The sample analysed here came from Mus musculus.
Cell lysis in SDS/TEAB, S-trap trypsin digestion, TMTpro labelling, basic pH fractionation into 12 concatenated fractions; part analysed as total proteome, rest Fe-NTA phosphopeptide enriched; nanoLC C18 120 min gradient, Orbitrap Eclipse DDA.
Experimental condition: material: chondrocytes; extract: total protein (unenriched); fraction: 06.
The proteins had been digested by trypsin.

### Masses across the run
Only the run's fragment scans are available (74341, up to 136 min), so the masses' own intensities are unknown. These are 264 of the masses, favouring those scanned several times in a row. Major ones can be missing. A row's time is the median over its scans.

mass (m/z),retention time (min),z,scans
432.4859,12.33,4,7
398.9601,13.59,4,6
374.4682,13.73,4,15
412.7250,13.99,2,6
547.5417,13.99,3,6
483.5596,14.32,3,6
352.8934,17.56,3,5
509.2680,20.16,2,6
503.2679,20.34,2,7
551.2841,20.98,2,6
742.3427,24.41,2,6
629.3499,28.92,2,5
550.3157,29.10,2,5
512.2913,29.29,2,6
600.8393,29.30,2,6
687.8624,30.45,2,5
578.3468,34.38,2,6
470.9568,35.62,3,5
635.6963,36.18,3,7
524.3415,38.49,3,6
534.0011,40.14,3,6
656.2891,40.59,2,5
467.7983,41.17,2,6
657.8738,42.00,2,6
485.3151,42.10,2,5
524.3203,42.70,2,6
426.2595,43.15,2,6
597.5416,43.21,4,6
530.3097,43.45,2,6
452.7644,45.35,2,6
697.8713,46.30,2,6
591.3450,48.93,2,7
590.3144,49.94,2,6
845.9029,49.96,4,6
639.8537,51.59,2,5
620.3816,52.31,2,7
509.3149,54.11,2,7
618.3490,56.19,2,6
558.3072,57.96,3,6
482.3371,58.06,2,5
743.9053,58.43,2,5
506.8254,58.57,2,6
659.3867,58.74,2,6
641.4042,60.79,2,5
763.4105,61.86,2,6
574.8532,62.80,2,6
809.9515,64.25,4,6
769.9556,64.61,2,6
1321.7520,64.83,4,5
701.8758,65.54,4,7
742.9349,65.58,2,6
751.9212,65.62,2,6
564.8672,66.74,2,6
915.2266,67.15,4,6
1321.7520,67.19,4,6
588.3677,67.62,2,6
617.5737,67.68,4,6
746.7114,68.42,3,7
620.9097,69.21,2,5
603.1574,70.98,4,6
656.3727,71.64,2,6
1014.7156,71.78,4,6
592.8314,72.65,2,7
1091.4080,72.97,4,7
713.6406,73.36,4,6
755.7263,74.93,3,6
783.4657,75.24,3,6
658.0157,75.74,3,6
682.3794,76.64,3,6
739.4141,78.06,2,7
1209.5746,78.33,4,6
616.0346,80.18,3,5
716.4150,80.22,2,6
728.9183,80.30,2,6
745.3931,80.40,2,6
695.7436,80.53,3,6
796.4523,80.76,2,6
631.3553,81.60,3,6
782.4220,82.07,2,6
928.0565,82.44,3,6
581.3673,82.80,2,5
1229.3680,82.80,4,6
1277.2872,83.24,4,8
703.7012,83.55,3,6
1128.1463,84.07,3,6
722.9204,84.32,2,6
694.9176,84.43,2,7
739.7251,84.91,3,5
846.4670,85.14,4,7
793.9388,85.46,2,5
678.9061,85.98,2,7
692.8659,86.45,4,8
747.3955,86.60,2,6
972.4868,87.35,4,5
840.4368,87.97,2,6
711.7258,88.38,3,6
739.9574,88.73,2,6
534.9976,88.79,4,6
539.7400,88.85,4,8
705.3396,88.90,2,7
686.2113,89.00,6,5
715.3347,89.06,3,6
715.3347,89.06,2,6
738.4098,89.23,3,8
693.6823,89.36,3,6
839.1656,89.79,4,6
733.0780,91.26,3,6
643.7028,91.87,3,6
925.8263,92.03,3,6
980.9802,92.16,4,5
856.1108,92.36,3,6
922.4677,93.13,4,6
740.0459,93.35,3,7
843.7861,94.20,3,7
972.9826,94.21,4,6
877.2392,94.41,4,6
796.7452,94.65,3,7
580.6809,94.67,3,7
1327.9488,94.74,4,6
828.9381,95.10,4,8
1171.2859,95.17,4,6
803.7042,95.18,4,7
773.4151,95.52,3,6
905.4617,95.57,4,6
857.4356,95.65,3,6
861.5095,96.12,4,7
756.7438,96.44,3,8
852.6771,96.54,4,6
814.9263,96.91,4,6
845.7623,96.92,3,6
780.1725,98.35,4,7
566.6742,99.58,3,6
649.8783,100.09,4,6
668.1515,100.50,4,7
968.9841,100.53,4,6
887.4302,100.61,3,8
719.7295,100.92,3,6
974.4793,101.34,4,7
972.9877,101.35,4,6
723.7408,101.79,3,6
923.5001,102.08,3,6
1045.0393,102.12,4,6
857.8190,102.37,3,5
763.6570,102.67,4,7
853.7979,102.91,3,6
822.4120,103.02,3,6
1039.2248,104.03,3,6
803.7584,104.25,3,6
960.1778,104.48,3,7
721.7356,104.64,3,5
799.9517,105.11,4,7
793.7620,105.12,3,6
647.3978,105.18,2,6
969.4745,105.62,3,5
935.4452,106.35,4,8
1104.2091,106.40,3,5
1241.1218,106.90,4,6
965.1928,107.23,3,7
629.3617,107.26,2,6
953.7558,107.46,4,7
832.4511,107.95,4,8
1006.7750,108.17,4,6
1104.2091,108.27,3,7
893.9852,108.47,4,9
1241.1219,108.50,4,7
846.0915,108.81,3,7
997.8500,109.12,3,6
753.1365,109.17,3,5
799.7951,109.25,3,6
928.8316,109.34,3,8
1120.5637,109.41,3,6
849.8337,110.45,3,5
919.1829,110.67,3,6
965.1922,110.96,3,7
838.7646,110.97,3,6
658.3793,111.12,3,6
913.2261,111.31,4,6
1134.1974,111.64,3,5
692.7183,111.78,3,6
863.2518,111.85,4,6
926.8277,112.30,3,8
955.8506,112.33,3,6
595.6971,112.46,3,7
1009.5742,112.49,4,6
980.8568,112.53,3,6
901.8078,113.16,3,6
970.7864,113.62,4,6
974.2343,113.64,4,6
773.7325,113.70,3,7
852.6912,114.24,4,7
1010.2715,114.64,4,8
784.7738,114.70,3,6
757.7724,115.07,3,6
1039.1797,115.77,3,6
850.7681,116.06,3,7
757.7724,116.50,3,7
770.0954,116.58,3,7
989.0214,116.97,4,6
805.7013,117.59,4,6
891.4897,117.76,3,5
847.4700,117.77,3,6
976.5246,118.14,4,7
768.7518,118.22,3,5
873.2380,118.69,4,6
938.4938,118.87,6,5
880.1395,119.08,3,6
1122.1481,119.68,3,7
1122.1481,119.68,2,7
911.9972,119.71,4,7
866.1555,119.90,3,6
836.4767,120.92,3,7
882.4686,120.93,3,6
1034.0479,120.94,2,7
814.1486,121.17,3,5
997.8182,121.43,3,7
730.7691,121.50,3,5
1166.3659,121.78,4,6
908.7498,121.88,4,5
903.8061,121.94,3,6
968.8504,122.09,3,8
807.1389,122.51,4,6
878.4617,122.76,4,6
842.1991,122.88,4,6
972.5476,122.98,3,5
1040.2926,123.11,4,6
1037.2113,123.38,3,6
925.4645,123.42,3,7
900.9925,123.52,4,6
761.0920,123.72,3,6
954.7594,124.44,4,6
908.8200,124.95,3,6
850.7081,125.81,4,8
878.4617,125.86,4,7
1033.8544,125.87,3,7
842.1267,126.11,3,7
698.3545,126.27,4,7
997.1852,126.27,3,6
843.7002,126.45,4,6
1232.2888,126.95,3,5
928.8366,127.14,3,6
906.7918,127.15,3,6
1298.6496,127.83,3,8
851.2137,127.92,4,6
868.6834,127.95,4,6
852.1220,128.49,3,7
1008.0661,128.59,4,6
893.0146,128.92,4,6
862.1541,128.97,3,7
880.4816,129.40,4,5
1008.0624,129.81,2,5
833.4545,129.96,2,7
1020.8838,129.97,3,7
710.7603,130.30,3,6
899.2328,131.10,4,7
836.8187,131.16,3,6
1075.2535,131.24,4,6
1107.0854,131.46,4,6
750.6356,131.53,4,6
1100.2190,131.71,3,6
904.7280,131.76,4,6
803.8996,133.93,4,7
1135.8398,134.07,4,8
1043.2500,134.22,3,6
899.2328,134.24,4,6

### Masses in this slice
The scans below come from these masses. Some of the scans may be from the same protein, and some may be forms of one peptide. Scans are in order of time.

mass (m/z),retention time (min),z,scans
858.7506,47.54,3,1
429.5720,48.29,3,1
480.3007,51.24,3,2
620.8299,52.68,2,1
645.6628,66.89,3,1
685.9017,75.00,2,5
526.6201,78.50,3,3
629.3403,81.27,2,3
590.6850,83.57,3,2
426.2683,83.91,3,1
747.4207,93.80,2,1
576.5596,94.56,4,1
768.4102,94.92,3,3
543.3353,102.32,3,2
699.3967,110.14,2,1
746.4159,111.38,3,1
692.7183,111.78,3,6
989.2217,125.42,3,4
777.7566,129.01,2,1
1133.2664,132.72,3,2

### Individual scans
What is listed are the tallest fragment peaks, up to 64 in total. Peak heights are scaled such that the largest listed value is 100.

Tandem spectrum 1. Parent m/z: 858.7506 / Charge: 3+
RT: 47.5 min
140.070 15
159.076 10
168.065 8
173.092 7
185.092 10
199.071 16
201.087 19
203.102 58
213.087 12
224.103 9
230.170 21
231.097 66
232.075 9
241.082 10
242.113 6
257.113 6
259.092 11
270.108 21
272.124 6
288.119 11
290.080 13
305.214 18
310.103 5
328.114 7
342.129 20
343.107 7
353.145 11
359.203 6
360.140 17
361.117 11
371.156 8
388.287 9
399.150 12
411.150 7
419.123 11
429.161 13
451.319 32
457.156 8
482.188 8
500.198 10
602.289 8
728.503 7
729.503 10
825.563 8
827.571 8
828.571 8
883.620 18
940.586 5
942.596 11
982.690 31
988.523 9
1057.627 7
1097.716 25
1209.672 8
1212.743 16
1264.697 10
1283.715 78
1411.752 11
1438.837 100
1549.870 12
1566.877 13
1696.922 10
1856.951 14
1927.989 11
Suggested sequence: TEESAEAC(cam)EEPEDDVK(tmtpro)K(tmtpro)
Reliability: 99%
Protein: ATP-dependent RNA helicase DDX18 (Ddx18, Q8K363)
Fragment ions: 159.076: internal SA, 173.092: internal AE-28, 201.087: internal AE, 203.102: a2, 213.087: b2-18, 231.097: b2, 232.075: internal AC(cam), 241.082: internal EE-18, 259.092: internal EE, 270.108: internal ESA-18, 272.124: internal AEA, 288.119: internal ESA, 290.080: internal C(cam)E, 305.214: intact tag, 342.129: b3-18, 343.107: internal EAC(cam)-18, 360.140: b3, 361.117: internal EAC(cam), 419.123: internal C(cam)EE, 429.161: b4-18, 451.319: y1, 457.156: internal PEDD, 500.198: b5-18, 883.620: y2, 982.690: y3, 988.523: internal PEDDVK(tmtpro), 1097.716: y4, 1212.743: y5, 1438.837: y7, 1549.870: y8-18, 1696.922: y9, 1856.951: y10, 1927.989: y11

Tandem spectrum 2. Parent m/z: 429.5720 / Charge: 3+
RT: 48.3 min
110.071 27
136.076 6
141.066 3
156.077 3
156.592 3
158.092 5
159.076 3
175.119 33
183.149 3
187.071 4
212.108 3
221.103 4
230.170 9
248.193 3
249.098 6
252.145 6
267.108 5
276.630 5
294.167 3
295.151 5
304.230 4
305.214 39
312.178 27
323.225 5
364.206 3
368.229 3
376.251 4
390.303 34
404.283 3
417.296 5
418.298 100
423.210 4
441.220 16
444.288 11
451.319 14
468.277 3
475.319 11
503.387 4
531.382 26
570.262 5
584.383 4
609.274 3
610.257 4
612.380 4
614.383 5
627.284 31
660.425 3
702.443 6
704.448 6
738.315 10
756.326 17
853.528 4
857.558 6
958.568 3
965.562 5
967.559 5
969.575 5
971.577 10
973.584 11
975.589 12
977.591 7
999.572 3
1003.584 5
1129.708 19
Suggested sequence: (tmtpro)-LLEGEEHR
Reliability: 99%
Fragment ions: 110.071: immonium H, 156.592: y2(2+), 158.092: y1-17, 159.076: internal EG-28, 175.119: y1, 187.071: internal EG, 212.108: y3-18(2+), 249.098: internal EH-18, 267.108: internal EH, 276.630: y4-18(2+), 294.167: y2-18, 295.151: y2-17, 305.214: intact tag, 312.178: y2, 390.303: a1, 418.298: b1, 423.210: y3-18, 441.220: y3, 503.387: a2, 531.382: b2, 570.262: y4, 609.274: y5-18, 610.257: y5-17, 627.284: y5, 660.425: b3, 738.315: y6-18, 756.326: y6

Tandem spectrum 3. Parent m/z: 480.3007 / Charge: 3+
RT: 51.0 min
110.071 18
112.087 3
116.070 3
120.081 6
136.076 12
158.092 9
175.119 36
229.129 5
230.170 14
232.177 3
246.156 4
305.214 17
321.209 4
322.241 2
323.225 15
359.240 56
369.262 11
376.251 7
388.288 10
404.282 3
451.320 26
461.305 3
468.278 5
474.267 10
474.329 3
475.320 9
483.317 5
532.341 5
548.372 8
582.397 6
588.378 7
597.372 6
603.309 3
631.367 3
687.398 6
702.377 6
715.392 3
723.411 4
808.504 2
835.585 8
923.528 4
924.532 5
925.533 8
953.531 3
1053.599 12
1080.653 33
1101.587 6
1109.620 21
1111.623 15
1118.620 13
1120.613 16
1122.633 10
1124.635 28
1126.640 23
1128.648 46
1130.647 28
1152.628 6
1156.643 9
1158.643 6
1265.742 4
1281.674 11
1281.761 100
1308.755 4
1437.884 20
Suggested sequence: (tmtpro)-K(tmtpro)VEDLAR
Reliability: 99%
Protein: ATP-dependent RNA helicase DDX18 (Ddx18, Q8K363)
Fragment ions: 112.087: immonium R-17, 158.092: y1-17, 175.119: y1, 229.129: y2-17, 246.156: y2, 305.214: intact tag, 359.240: y3, 369.262: b1(2+), 474.267: y4, 483.317: b3(2+), 597.372: b5(2+), 603.309: y5, 702.377: y6, 1080.653: b4

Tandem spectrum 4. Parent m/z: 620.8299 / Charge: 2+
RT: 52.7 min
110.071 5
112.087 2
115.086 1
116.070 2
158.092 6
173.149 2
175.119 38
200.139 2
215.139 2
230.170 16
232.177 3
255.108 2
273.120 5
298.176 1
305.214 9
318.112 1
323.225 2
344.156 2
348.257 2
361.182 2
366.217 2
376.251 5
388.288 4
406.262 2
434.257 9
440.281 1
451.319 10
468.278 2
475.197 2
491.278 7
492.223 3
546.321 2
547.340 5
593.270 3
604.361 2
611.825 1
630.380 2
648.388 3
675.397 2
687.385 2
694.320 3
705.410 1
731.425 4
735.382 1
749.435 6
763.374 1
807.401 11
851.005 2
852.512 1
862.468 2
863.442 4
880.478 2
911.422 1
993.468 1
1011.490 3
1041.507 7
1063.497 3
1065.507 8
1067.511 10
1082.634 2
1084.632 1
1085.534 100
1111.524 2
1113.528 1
Suggested sequence: (tmtpro)-EITTMADR
Reliability: 99%
Protein: Transcription initiation factor IIB (Gtf2b, P62915)
Fragment ions: 112.087: immonium R-17, 158.092: y1-17, 175.119: y1, 273.120: y2-17, 305.214: intact tag, 318.112: internal MAD, 344.156: y3-17, 361.182: y3, 406.262: a1, 434.257: b1, 475.197: y4-17, 492.223: y4, 547.340: b2, 593.270: y5, 611.825: parent-18(2+), 630.380: b3-18, 648.388: b3, 694.320: y6, 731.425: b4-18, 749.435: b4, 807.401: y7, 862.468: b5-18, 880.478: b5

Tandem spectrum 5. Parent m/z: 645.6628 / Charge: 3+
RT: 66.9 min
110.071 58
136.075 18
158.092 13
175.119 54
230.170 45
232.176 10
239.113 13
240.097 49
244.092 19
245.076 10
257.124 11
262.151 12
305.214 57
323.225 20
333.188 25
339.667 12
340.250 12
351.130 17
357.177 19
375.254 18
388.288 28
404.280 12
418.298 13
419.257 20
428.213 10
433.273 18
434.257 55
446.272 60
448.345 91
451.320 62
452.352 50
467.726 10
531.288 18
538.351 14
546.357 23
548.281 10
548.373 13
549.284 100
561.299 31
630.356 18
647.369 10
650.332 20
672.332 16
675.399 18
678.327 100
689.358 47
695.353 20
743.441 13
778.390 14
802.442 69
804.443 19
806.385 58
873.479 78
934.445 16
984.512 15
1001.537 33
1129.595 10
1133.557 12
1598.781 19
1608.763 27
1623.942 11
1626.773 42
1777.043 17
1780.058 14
Suggested sequence: (tmtpro)-EDEQQQALQDIASR
Reliability: 99%
Protein: DNA ligase 3 (Lig3, P97386)
Fragment ions: 158.092: y1-17, 175.119: y1, 244.092: internal QD, 245.076: internal DE, 257.124: internal QQ, 262.151: y2, 305.214: intact tag, 333.188: y3, 357.177: internal LQD, 428.213: internal ALQD, 434.257: b1, 446.272: y4, 549.284: b2, 561.299: y5, 650.332: a3, 672.332: y6-17, 678.327: b3, 689.358: y6, 778.390: a4, 802.442: y7, 806.385: b4, 873.479: y8, 934.445: b5, 984.512: y9-17, 1001.537: y9, 1129.595: y10
Probably mixed in: (tmtpro)-NIDDGTSDRPYSHALVAGIDR (4+, m/z 644.83): 531.288: y5, 630.356: y6, 647.369: b3, 743.441: y7

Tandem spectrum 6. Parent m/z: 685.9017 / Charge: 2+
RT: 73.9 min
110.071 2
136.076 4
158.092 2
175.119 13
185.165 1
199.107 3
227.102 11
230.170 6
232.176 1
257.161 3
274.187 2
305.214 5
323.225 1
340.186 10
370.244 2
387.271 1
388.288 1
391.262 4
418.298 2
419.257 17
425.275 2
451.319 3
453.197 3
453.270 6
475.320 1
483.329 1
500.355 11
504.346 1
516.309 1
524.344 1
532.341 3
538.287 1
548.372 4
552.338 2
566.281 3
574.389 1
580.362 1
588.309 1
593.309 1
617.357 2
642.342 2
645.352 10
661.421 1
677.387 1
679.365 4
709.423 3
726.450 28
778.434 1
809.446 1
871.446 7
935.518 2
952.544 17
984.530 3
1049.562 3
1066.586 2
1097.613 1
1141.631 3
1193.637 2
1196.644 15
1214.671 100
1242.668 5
Suggested sequence: (tmtpro)-NPEPELLVR
Reliability: 99%
Protein: Neutral alpha-glucosidase AB (Ganab, Q8BHN3)
Fragment ions: 158.092: y1-17, 175.119: y1, 257.161: y2-17, 274.187: y2, 305.214: intact tag, 340.186: internal PEL, 370.244: y3-17, 387.271: y3, 391.262: a1, 419.257: b1, 453.197: internal PEPE, 453.270: internal PELL, 483.329: y4-17, 500.355: y4, 516.309: b2, 552.338: internal PELLV, 566.281: internal PEPEL, 617.357: a3, 645.352: b3, 677.387: parent-17(2+), 679.365: internal PEPELL, 709.423: y6-17, 726.450: y6, 871.446: b5, 935.518: y8-17, 952.544: y8, 984.530: b6, 1097.613: b7

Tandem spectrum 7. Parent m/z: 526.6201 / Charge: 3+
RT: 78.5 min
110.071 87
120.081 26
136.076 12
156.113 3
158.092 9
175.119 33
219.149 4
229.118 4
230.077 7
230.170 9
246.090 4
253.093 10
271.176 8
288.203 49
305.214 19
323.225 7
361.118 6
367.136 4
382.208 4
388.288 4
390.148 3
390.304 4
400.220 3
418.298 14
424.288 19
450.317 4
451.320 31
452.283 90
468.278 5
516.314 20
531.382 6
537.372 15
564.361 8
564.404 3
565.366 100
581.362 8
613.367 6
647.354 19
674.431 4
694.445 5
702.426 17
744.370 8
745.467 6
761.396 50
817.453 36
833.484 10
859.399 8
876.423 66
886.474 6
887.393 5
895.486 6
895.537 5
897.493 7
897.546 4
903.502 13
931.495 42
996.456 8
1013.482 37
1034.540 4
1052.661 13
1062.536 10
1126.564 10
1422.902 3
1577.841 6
Suggested sequence: (tmtpro)-FLHDNMVEIR
Reliability: 99%
Protein: DNA ligase 3 (Lig3, P97386)
Fragment ions: 110.071: immonium H, 120.081: immonium F, 158.092: y1-17, 175.119: y1, 229.118: internal VE, 230.077: internal DN, 246.090: internal NM, 253.093: internal HD, 271.176: y2-17, 288.203: y2, 305.214: intact tag, 361.118: internal DNM, 367.136: internal HDN, 400.220: y3-17, 424.288: a1, 452.283: b1, 516.314: y4, 537.372: a2, 565.366: b2, 647.354: y5, 674.431: a3, 702.426: b3, 744.370: y6-17, 761.396: y6, 817.453: b4, 859.399: y7-17, 876.423: y7, 903.502: a5, 931.495: b5, 996.456: y8-17, 1013.482: y8, 1034.540: a6, 1062.536: b6, 1126.564: y9, 1577.841: parent

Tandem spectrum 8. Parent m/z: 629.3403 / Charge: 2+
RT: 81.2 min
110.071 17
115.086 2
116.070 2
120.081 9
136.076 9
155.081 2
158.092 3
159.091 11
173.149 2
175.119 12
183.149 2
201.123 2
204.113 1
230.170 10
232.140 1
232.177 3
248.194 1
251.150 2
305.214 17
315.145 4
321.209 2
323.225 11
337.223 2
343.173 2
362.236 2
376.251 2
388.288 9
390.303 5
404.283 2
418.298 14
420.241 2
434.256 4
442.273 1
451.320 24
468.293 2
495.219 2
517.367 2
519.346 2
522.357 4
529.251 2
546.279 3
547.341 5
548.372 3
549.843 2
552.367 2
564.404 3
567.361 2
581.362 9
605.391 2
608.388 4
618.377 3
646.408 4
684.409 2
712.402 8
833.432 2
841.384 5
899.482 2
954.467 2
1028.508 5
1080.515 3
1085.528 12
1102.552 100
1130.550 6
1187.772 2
Suggested sequence: (tmtpro)-IYMWQGR
Reliability: 95%
Protein: Villin-like protein (Vill, Q91YD6)
Fragment ions: 136.076: immonium Y, 158.092: y1-17, 159.091: immonium W, 175.119: y1, 232.140: y2, 305.214: intact tag, 343.173: y3-17, 390.303: a1, 418.298: b1, 529.251: y4-17, 546.279: y4, 581.362: b2, 684.409: a3, 712.402: b3

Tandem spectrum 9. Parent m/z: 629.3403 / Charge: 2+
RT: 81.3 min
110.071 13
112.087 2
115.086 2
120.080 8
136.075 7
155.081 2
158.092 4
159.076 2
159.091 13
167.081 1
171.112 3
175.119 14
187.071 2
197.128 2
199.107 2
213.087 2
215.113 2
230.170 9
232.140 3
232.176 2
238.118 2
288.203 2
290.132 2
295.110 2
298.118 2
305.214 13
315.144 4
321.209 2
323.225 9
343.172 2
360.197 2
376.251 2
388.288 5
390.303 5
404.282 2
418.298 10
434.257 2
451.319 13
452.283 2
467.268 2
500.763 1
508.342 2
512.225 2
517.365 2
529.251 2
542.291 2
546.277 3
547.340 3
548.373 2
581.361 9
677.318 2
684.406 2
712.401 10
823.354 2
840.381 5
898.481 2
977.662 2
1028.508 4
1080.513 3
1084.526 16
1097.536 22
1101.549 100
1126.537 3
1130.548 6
The same precursor as scan 8 and at about the same time. Shared peaks include that scan's b1, b2, b3, y1, y2 and y4.
Suggested sequence: (tmtpro)-IYMWQGR
Reliability: 99%
Protein: Villin-like protein (Vill, Q91YD6)
Fragment ions: 112.087: immonium R-17, 136.075: immonium Y, 158.092: y1-17, 159.091: immonium W, 175.119: y1, 215.113: y2-17, 232.140: y2, 305.214: intact tag, 343.172: y3-17, 360.197: y3, 390.303: a1, 418.298: b1, 529.251: y4-17, 546.277: y4, 581.361: b2, 677.318: y5, 684.406: a3, 712.401: b3, 823.354: y6-17, 840.381: y6, 898.481: b4

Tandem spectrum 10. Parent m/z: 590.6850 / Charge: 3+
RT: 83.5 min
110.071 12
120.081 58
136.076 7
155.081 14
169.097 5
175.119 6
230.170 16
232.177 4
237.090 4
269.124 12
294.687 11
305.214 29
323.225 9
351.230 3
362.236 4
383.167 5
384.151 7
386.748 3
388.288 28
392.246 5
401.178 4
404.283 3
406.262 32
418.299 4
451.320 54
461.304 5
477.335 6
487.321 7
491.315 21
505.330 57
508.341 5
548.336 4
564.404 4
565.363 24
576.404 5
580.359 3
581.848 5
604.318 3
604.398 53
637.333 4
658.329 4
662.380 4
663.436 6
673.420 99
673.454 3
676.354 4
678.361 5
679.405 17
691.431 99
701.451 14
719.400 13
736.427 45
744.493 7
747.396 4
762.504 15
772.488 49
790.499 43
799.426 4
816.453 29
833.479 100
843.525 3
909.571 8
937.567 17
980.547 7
Suggested sequence: (tmtpro)-TVVSVFPGNNK(tmtpro)
Reliability: 99%
Protein: Villin-like protein (Vill, Q91YD6)
Fragment ions: 120.081: immonium F, 155.081: internal PG, 269.124: internal PGN, 305.214: intact tag, 383.167: internal PGNN, 406.262: b1, 451.320: y1, 477.335: a2, 487.321: b2-18, 505.330: b2, 548.336: y2-17, 565.363: y2, 576.404: a3, 604.398: b3, 662.380: y3-17, 663.436: a4, 673.420: b4-18, 679.405: y3, 691.431: b4, 719.400: y4-17, 736.427: y4, 762.504: a5, 772.488: b5-18, 790.499: b5, 816.453: y5-17, 833.479: y5, 909.571: a6, 937.567: b6, 980.547: y6

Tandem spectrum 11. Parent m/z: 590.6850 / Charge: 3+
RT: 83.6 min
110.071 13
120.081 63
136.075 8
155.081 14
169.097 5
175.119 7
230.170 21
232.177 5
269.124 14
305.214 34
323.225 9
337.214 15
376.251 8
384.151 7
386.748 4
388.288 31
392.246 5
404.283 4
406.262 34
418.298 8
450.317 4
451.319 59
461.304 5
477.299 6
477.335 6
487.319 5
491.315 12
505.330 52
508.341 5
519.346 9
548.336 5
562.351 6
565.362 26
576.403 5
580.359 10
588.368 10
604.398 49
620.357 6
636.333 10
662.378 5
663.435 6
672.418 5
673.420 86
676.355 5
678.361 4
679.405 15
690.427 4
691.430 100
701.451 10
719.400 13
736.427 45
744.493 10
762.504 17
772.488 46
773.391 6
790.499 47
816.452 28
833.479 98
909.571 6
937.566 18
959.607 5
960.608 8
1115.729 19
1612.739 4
The same precursor as scan 10 and at about the same time. Recurring here: scan 10's b4, b5, b6, y1, y2, y3, y4 and y5.
Suggested sequence: (tmtpro)-TVVSVFPGNNK(tmtpro)
Reliability: 99%
Protein: Villin-like protein (Vill, Q91YD6)
Fragment ions: 120.081: immonium F, 155.081: internal PG, 269.124: internal PGN, 305.214: intact tag, 406.262: b1, 451.319: y1, 477.335: a2, 487.319: b2-18, 505.330: b2, 548.336: y2-17, 565.362: y2, 576.403: a3, 604.398: b3, 662.378: y3-17, 663.435: a4, 673.420: b4-18, 679.405: y3, 691.430: b4, 719.400: y4-17, 736.427: y4, 762.504: a5, 772.488: b5-18, 790.499: b5, 816.452: y5-17, 833.479: y5, 909.571: a6, 937.566: b6

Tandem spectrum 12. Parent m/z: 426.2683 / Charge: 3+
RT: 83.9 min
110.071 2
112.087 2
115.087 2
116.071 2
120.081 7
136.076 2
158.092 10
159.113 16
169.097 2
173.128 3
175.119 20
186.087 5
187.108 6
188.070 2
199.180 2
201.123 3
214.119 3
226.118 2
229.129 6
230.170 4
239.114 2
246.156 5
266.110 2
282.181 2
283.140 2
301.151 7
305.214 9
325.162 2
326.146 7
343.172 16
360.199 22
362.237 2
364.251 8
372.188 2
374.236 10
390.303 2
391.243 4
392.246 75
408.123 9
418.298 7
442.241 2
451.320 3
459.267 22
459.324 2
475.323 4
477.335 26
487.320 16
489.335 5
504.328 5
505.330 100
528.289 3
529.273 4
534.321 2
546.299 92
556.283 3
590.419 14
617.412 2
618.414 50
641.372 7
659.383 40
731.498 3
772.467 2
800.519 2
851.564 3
Suggested sequence: (tmtpro)-SLLLSVNAR
Reliability: 99%
Protein: Neutral alpha-glucosidase AB (Ganab, Q8BHN3)
Fragment ions: 112.087: immonium R-17, 158.092: y1-17, 159.113: internal SV-28, 169.097: internal SV-18, 173.128: internal LS-28, 175.119: y1, 186.087: internal NA, 187.108: internal SV, 201.123: internal LS, 214.119: internal VN, 229.129: y2-17, 246.156: y2, 283.140: internal SVN-18, 301.151: internal SVN, 305.214: intact tag, 343.172: y3-17, 360.199: y3, 364.251: a1, 372.188: internal SVNA, 392.246: b1, 442.241: y4-17, 459.267: y4, 477.335: a2, 487.320: b2-18, 505.330: b2, 528.289: y5-18, 529.273: y5-17, 546.299: y5, 590.419: a3, 618.414: b3, 641.372: y6-18, 659.383: y6, 731.498: b4, 772.467: y7, 800.519: b5-18

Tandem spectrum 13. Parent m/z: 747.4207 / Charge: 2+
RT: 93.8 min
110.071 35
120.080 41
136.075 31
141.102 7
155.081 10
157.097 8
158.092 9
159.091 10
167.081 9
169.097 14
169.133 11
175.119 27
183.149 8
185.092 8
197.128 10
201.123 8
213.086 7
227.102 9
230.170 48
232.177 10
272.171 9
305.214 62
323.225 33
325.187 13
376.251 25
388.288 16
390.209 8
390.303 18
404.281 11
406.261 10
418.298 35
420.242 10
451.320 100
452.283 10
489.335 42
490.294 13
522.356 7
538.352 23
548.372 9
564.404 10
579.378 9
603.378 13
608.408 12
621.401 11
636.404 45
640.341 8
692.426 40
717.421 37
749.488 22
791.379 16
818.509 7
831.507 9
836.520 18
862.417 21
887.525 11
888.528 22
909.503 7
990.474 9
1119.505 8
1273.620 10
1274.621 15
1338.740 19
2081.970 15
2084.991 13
Suggested sequence: (tmtpro)-IMFSEMK(tmtpro)
Reliability: 75%
Other candidates: (tmtpro)-LMFSEMK(tmtpro) (confidence 5%)
The sequence fits with Ile and with Leu.
Protein: DNA ligase 3 (Lig3, P97386) (or a close relative), if the peptide is right
Fragment ions (first sequence): 120.080: immonium F, 305.214: intact tag, 390.303: a1, 418.298: b1, 451.320: y1

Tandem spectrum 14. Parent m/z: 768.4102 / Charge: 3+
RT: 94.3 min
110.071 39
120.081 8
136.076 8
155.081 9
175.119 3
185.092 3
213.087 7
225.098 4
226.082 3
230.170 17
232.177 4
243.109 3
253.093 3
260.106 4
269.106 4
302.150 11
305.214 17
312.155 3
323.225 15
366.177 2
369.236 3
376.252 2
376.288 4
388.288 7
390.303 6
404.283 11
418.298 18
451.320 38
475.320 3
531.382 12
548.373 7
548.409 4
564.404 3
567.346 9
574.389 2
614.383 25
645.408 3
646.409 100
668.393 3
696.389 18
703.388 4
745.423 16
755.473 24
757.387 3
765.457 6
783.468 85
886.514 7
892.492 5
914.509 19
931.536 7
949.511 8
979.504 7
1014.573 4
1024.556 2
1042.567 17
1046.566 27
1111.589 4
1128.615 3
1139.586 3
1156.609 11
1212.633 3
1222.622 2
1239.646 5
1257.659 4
Suggested sequence: (tmtpro)-LLDHMQNTPGFMYK(tmtpro)
Reliability: 99%
Protein: ATP-dependent RNA helicase DDX18 (Ddx18, Q8K363)
Fragment ions: 110.071: immonium H, 120.081: immonium F, 136.076: immonium Y, 155.081: internal PG, 225.098: internal DH-28, 243.109: internal QN, 253.093: internal DH, 260.106: internal MQ, 269.106: internal HM, 302.150: internal PGF, 305.214: intact tag, 366.177: internal LDH, 390.303: a1, 418.298: b1, 451.320: y1, 531.382: b2, 614.383: y2, 646.409: b3, 745.423: y3, 755.473: a4, 765.457: b4-18, 783.468: b4, 886.514: a5, 892.492: y4, 914.509: b5, 949.511: y5, 1014.573: a6, 1024.556: b6-18, 1042.567: b6, 1046.566: y6, 1128.615: a7, 1139.586: b7-17, 1156.609: b7, 1239.646: b8-18, 1257.659: b8

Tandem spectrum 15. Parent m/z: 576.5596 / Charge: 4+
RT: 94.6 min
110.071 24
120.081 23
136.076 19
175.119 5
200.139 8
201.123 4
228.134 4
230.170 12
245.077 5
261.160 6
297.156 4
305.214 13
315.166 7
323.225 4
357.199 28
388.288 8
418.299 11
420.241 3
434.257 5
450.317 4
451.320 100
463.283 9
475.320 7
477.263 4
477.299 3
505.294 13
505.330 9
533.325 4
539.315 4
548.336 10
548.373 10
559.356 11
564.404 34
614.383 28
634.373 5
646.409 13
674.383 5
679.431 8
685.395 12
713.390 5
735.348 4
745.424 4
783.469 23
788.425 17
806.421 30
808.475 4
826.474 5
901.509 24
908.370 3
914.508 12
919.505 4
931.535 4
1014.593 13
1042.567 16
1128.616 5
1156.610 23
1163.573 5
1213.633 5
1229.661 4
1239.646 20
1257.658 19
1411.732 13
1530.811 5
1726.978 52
Same neutral mass as scan 14, in a different charge state and at about the same time. Recurring here: that scan's b4, b5, b6, b7, b8, y1, y2 and y3.
Suggested sequence: (tmtpro)-LLDHMQNTPGFMYK(tmtpro)
Reliability: 98%
Protein: ATP-dependent RNA helicase DDX18 (Ddx18, Q8K363)
Fragment ions: 110.071: immonium H, 120.081: immonium F, 136.076: immonium Y, 305.214: intact tag, 418.299: b1, 451.320: y1, 614.383: y2, 646.409: b3, 745.424: y3, 783.469: b4, 914.508: b5, 1042.567: b6, 1128.616: a7, 1156.610: b7, 1229.661: a8, 1239.646: b8-18, 1257.658: b8, 1411.732: b10

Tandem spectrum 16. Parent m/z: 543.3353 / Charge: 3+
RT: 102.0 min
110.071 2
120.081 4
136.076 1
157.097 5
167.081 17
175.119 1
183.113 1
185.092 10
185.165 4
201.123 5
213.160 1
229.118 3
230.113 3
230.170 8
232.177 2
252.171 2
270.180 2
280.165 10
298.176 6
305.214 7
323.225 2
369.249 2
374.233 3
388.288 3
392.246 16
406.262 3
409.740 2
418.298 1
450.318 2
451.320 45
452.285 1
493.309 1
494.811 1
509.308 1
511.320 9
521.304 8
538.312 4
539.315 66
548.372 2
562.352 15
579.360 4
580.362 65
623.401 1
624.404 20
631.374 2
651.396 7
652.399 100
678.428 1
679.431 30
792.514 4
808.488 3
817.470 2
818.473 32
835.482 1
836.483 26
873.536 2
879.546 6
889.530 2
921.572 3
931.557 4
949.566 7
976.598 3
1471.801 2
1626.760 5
Suggested sequence: (tmtpro)-SFIPSLVEK(tmtpro)
Reliability: 99%
Protein: Ribosome biogenesis protein BOP1 (Bop1, P97452)
Fragment ions: 120.081: immonium F, 157.097: internal PS-28, 167.081: internal PS-18, 183.113: internal SL-18, 185.092: internal PS, 185.165: internal LV-28, 201.123: internal SL, 213.160: internal LV, 229.118: internal VE, 280.165: internal IPS-18, 298.176: internal IPS, 305.214: intact tag, 392.246: b1, 451.320: y1, 511.320: a2, 521.304: b2-18, 539.315: b2, 562.352: y2-18, 580.362: y2, 624.404: a3, 652.399: b3, 679.431: y3, 792.514: y4, 808.488: a5, 818.473: b5-18, 836.483: b5, 879.546: y5, 921.572: a6, 931.557: b6-18, 949.566: b6, 976.598: y6

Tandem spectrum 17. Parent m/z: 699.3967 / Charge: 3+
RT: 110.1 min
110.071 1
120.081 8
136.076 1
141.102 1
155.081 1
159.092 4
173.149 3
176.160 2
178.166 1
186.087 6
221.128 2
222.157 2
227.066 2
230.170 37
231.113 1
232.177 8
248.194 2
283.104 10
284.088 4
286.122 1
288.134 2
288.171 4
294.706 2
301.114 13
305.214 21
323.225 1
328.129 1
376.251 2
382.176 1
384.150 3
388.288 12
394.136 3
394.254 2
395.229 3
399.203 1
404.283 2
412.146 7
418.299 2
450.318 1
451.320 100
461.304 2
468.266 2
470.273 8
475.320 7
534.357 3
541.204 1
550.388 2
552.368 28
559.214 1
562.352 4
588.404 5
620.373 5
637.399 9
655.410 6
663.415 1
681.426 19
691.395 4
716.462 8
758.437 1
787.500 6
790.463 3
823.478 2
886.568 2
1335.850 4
Suggested sequence: (tmtpro)-AVLQAVSDGQWWK(tmtpro)
Reliability: 99%
Protein: Neuroblastoma amplified sequence (Nbas, E9Q411)
Fragment ions: 159.092: immonium W, 301.114: internal DGQ, 305.214: intact tag, 376.251: b1, 451.320: y1, 475.320: b2, 588.404: b3, 620.373: y2-17, 637.399: y2, 716.462: b4, 787.500: b5, 823.478: y3, 886.568: b6

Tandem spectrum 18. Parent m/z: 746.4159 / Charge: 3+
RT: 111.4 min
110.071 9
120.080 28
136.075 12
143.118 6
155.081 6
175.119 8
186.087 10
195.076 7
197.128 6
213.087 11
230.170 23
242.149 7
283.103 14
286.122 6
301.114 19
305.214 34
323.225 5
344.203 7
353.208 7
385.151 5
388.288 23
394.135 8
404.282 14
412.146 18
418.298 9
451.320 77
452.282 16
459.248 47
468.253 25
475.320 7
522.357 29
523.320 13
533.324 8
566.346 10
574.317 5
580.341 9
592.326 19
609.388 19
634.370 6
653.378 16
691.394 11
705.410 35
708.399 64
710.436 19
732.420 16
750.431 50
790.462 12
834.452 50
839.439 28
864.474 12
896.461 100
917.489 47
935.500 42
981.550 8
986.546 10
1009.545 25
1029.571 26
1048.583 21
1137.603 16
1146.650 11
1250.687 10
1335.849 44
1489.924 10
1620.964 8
Suggested sequence: unidentified
Some peaks fit a peptide that may have been co-isolated: (tmtpro)-FAGQMGIQLFETSAK(tmtpro) (3+, m/z 746.08): 451.320: y1, 522.357: y2, 523.320: b2, 580.341: b3, 609.388: y3, 708.399: b4, 710.436: y4, 839.439: b5, 896.461: b6, 986.546: y6, 1009.545: b7, 1137.603: b8, 1250.687: b9

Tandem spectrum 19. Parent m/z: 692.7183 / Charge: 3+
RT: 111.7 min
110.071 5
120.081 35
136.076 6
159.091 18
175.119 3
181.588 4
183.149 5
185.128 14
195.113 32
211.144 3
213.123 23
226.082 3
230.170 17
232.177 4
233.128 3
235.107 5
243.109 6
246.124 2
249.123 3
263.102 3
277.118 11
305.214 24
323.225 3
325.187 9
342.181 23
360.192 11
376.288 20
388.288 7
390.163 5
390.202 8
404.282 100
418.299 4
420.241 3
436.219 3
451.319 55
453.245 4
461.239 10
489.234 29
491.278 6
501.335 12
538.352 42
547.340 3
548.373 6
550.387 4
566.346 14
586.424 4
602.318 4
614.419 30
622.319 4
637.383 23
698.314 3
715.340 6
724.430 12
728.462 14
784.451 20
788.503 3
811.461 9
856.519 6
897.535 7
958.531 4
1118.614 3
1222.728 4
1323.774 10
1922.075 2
Suggested sequence: (tmtpro)-VPLNQFDFSWSK(tmtpro)
Reliability: 99%
Protein: ATP-dependent RNA helicase DDX18 (Ddx18, Q8K363)
Fragment ions: 120.081: immonium F, 159.091: immonium W, 183.149: internal PL-28, 211.144: internal PL, 235.107: internal FS, 243.109: internal NQ, 263.102: internal FD, 305.214: intact tag, 325.187: internal PLN, 376.288: a1, 404.282: b1, 451.319: y1, 453.245: internal PLNQ, 501.335: b2, 538.352: y2, 586.424: a3, 614.419: b3, 715.340: internal PLNQFD, 724.430: y3, 728.462: b4, 811.461: y4, 856.519: b5, 958.531: y5, 1118.614: b7

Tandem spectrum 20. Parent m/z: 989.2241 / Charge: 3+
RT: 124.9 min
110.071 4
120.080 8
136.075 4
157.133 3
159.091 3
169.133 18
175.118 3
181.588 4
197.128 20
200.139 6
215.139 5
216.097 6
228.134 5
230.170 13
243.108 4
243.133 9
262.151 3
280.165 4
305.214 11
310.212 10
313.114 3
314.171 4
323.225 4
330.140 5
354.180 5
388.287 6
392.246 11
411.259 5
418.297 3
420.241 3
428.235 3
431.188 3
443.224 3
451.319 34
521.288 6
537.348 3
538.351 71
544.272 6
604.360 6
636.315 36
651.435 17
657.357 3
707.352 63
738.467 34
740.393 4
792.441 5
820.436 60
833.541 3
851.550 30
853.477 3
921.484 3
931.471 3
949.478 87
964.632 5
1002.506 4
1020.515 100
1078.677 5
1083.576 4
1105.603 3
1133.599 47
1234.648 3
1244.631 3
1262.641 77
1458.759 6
Suggested sequence: (tmtpro)-SEDALEALEPVLTSQNILSISK(tmtpro)
Reliability: 99%
Protein: Neuroblastoma amplified sequence (Nbas, E9Q411)
Fragment ions: 169.133: internal PV-28, 197.128: internal PV, 200.139: internal NI-28, 215.139: internal LT, 216.097: internal SQ, 228.134: internal NI, 243.108: internal QN, 243.133: internal LE, 305.214: intact tag, 310.212: internal PVL, 314.171: internal ALE, 330.140: internal SQN, 392.246: b1, 411.259: internal PVLT, 431.188: internal TSQN, 443.224: internal SQNI, 451.319: y1, 521.288: b2, 538.351: y2, 636.315: b3, 651.435: y3, 707.352: b4, 738.467: y4, 792.441: a5, 820.436: b5, 833.541: y5-18, 851.550: y5, 921.484: a6, 931.471: b6-18, 949.478: b6, 964.632: y6, 1002.506: b7-18, 1020.515: b7, 1078.677: y7, 1105.603: a8, 1133.599: b8, 1234.648: a9, 1244.631: b9-18, 1262.641: b9, 1458.759: b11

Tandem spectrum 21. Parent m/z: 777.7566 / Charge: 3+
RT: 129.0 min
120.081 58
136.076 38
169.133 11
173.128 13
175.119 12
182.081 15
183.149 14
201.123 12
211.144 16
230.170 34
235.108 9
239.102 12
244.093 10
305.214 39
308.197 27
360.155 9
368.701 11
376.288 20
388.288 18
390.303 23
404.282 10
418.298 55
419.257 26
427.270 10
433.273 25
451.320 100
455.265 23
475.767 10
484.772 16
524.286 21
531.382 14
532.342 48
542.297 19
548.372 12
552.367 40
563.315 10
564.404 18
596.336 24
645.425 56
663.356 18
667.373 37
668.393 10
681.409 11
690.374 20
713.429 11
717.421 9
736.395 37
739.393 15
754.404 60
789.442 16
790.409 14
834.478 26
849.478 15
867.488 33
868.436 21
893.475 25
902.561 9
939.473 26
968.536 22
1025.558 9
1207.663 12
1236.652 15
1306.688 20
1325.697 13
Suggested sequence: (tmtpro)-QYASLTGTQALPPLFSLGY
Reliability: 99%
Protein: Neutral alpha-glucosidase AB (Ganab, Q8BHN3)
Fragment ions: 120.081: immonium F, 136.076: immonium Y, 182.081: y1, 239.102: y2, 305.214: intact tag, 308.197: internal LPP, 433.273: b1, 455.265: internal PPLF, 542.297: internal PPLFS, 596.336: b2, 667.373: b3, 736.395: b4-18, 754.404: b4, 849.478: b5-18, 867.488: b5, 893.475: y8, 968.536: b6, 1025.558: b7, 1236.652: b9-18, 1325.697: b10

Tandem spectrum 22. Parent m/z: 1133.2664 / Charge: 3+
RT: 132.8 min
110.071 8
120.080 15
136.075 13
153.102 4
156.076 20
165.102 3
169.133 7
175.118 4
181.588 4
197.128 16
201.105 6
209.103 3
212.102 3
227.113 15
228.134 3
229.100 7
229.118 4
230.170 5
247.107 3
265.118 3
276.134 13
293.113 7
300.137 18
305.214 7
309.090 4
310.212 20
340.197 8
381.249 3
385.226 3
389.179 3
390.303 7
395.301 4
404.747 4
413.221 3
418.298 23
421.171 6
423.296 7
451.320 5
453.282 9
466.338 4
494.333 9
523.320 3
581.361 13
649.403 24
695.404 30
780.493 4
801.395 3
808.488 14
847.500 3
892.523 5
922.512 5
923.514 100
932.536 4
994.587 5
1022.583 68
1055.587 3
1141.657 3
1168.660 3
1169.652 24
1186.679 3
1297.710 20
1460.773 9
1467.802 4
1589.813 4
Suggested sequence: (tmtpro)-LYNLDVFQYELNNPMALYGSVPVLLAH
Reliability: 99%
Protein: Neutral alpha-glucosidase AB (Ganab, Q8BHN3)
Fragment ions: 110.071: immonium H, 120.080: immonium F, 136.075: immonium Y, 156.076: y1, 169.133: internal VP-28, 197.128: internal VP, 201.105: internal PM-28, 209.103: y2-18, 212.102: internal NP, 227.113: y2, 228.134: internal NL, 229.100: internal PM, 229.118: internal LD, 265.118: internal YE-28, 276.134: internal FQ, 293.113: internal YE, 300.137: internal PMA, 305.214: intact tag, 310.212: internal PVL, 340.197: y3, 390.303: a1, 413.221: internal PMAL, 418.298: b1, 421.171: internal QYE, 423.296: internal PVLL, 453.282: y4, 494.333: internal PVLLA, 581.361: b2, 649.403: y6, 695.404: b3, 780.493: a4, 808.488: b4, 892.523: y9, 923.514: b5, 994.587: a6, 1022.583: b6, 1055.587: y10, 1141.657: a7, 1168.660: y11, 1169.652: b7, 1297.710: b8, 1460.773: b9, 1467.802: y14, 1589.813: b10

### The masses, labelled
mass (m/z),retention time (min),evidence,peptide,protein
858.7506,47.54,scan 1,TEESAEAC(cam)EEPEDDVK(tmtpro)K(tmtpro),Ddx18
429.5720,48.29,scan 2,(tmtpro)-LLEGEEHR,-
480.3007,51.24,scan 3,(tmtpro)-K(tmtpro)VEDLAR,Ddx18
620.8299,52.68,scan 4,(tmtpro)-EITTMADR,Gtf2b
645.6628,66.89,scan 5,(tmtpro)-EDEQQQALQDIASR,Lig3
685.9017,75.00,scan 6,(tmtpro)-NPEPELLVR,Ganab
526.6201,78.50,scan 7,(tmtpro)-FLHDNMVEIR,Lig3
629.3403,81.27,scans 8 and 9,(tmtpro)-IYMWQGR,Vill
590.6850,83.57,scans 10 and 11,(tmtpro)-TVVSVFPGNNK(tmtpro),Vill
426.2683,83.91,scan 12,(tmtpro)-SLLLSVNAR,Ganab
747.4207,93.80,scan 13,(tmtpro)-IMFSEMK(tmtpro) (uncertain),"Lig3 (or a close relative), if the peptide is right"
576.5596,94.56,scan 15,(tmtpro)-LLDHMQNTPGFMYK(tmtpro),Ddx18
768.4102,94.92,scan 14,(tmtpro)-LLDHMQNTPGFMYK(tmtpro),Ddx18
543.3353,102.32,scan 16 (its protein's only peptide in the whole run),(tmtpro)-SFIPSLVEK(tmtpro),Bop1 (rests on one peptide)
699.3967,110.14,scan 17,(tmtpro)-AVLQAVSDGQWWK(tmtpro),Nbas
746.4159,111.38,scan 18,no label,-
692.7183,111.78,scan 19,(tmtpro)-VPLNQFDFSWSK(tmtpro),Ddx18
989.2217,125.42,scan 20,(tmtpro)-SEDALEALEPVLTSQNILSISK(tmtpro),Nbas
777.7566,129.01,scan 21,(tmtpro)-QYASLTGTQALPPLFSLGY,Ganab
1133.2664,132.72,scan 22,(tmtpro)-LYNLDVFQYELNNPMALYGSVPVLLAH,Ganab

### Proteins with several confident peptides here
- Scans 1, 3, 14, 15 and 19: 4 peptides of ATP-dependent RNA helicase DDX18 (Ddx18, Q8K363). These scans cover residues 131-147, 302-315, 360-366 and 536-547 of its 660 residues.
- Scans 5 and 7: 2 peptides of DNA ligase 3 (Lig3, P97386). These scans cover residues 395-408 and 621-630 of its 1015 residues. Scan 13 may belong here too.
- Scans 6, 12, 21 and 22: 4 peptides of Neutral alpha-glucosidase AB (Ganab, Q8BHN3). These scans cover residues 165-173, 279-305, 378-396 and 654-662 of its 944 residues.
- Scans 8, 9, 10 and 11: 2 peptides of Villin-like protein (Vill, Q91YD6). These scans cover residues 294-300 and 565-575 of its 859 residues.
- Scans 17 and 20: 2 peptides of Neuroblastoma amplified sequence (Nbas, E9Q411). These scans cover residues 1424-1436 and 1792-1813 of its 2356 residues.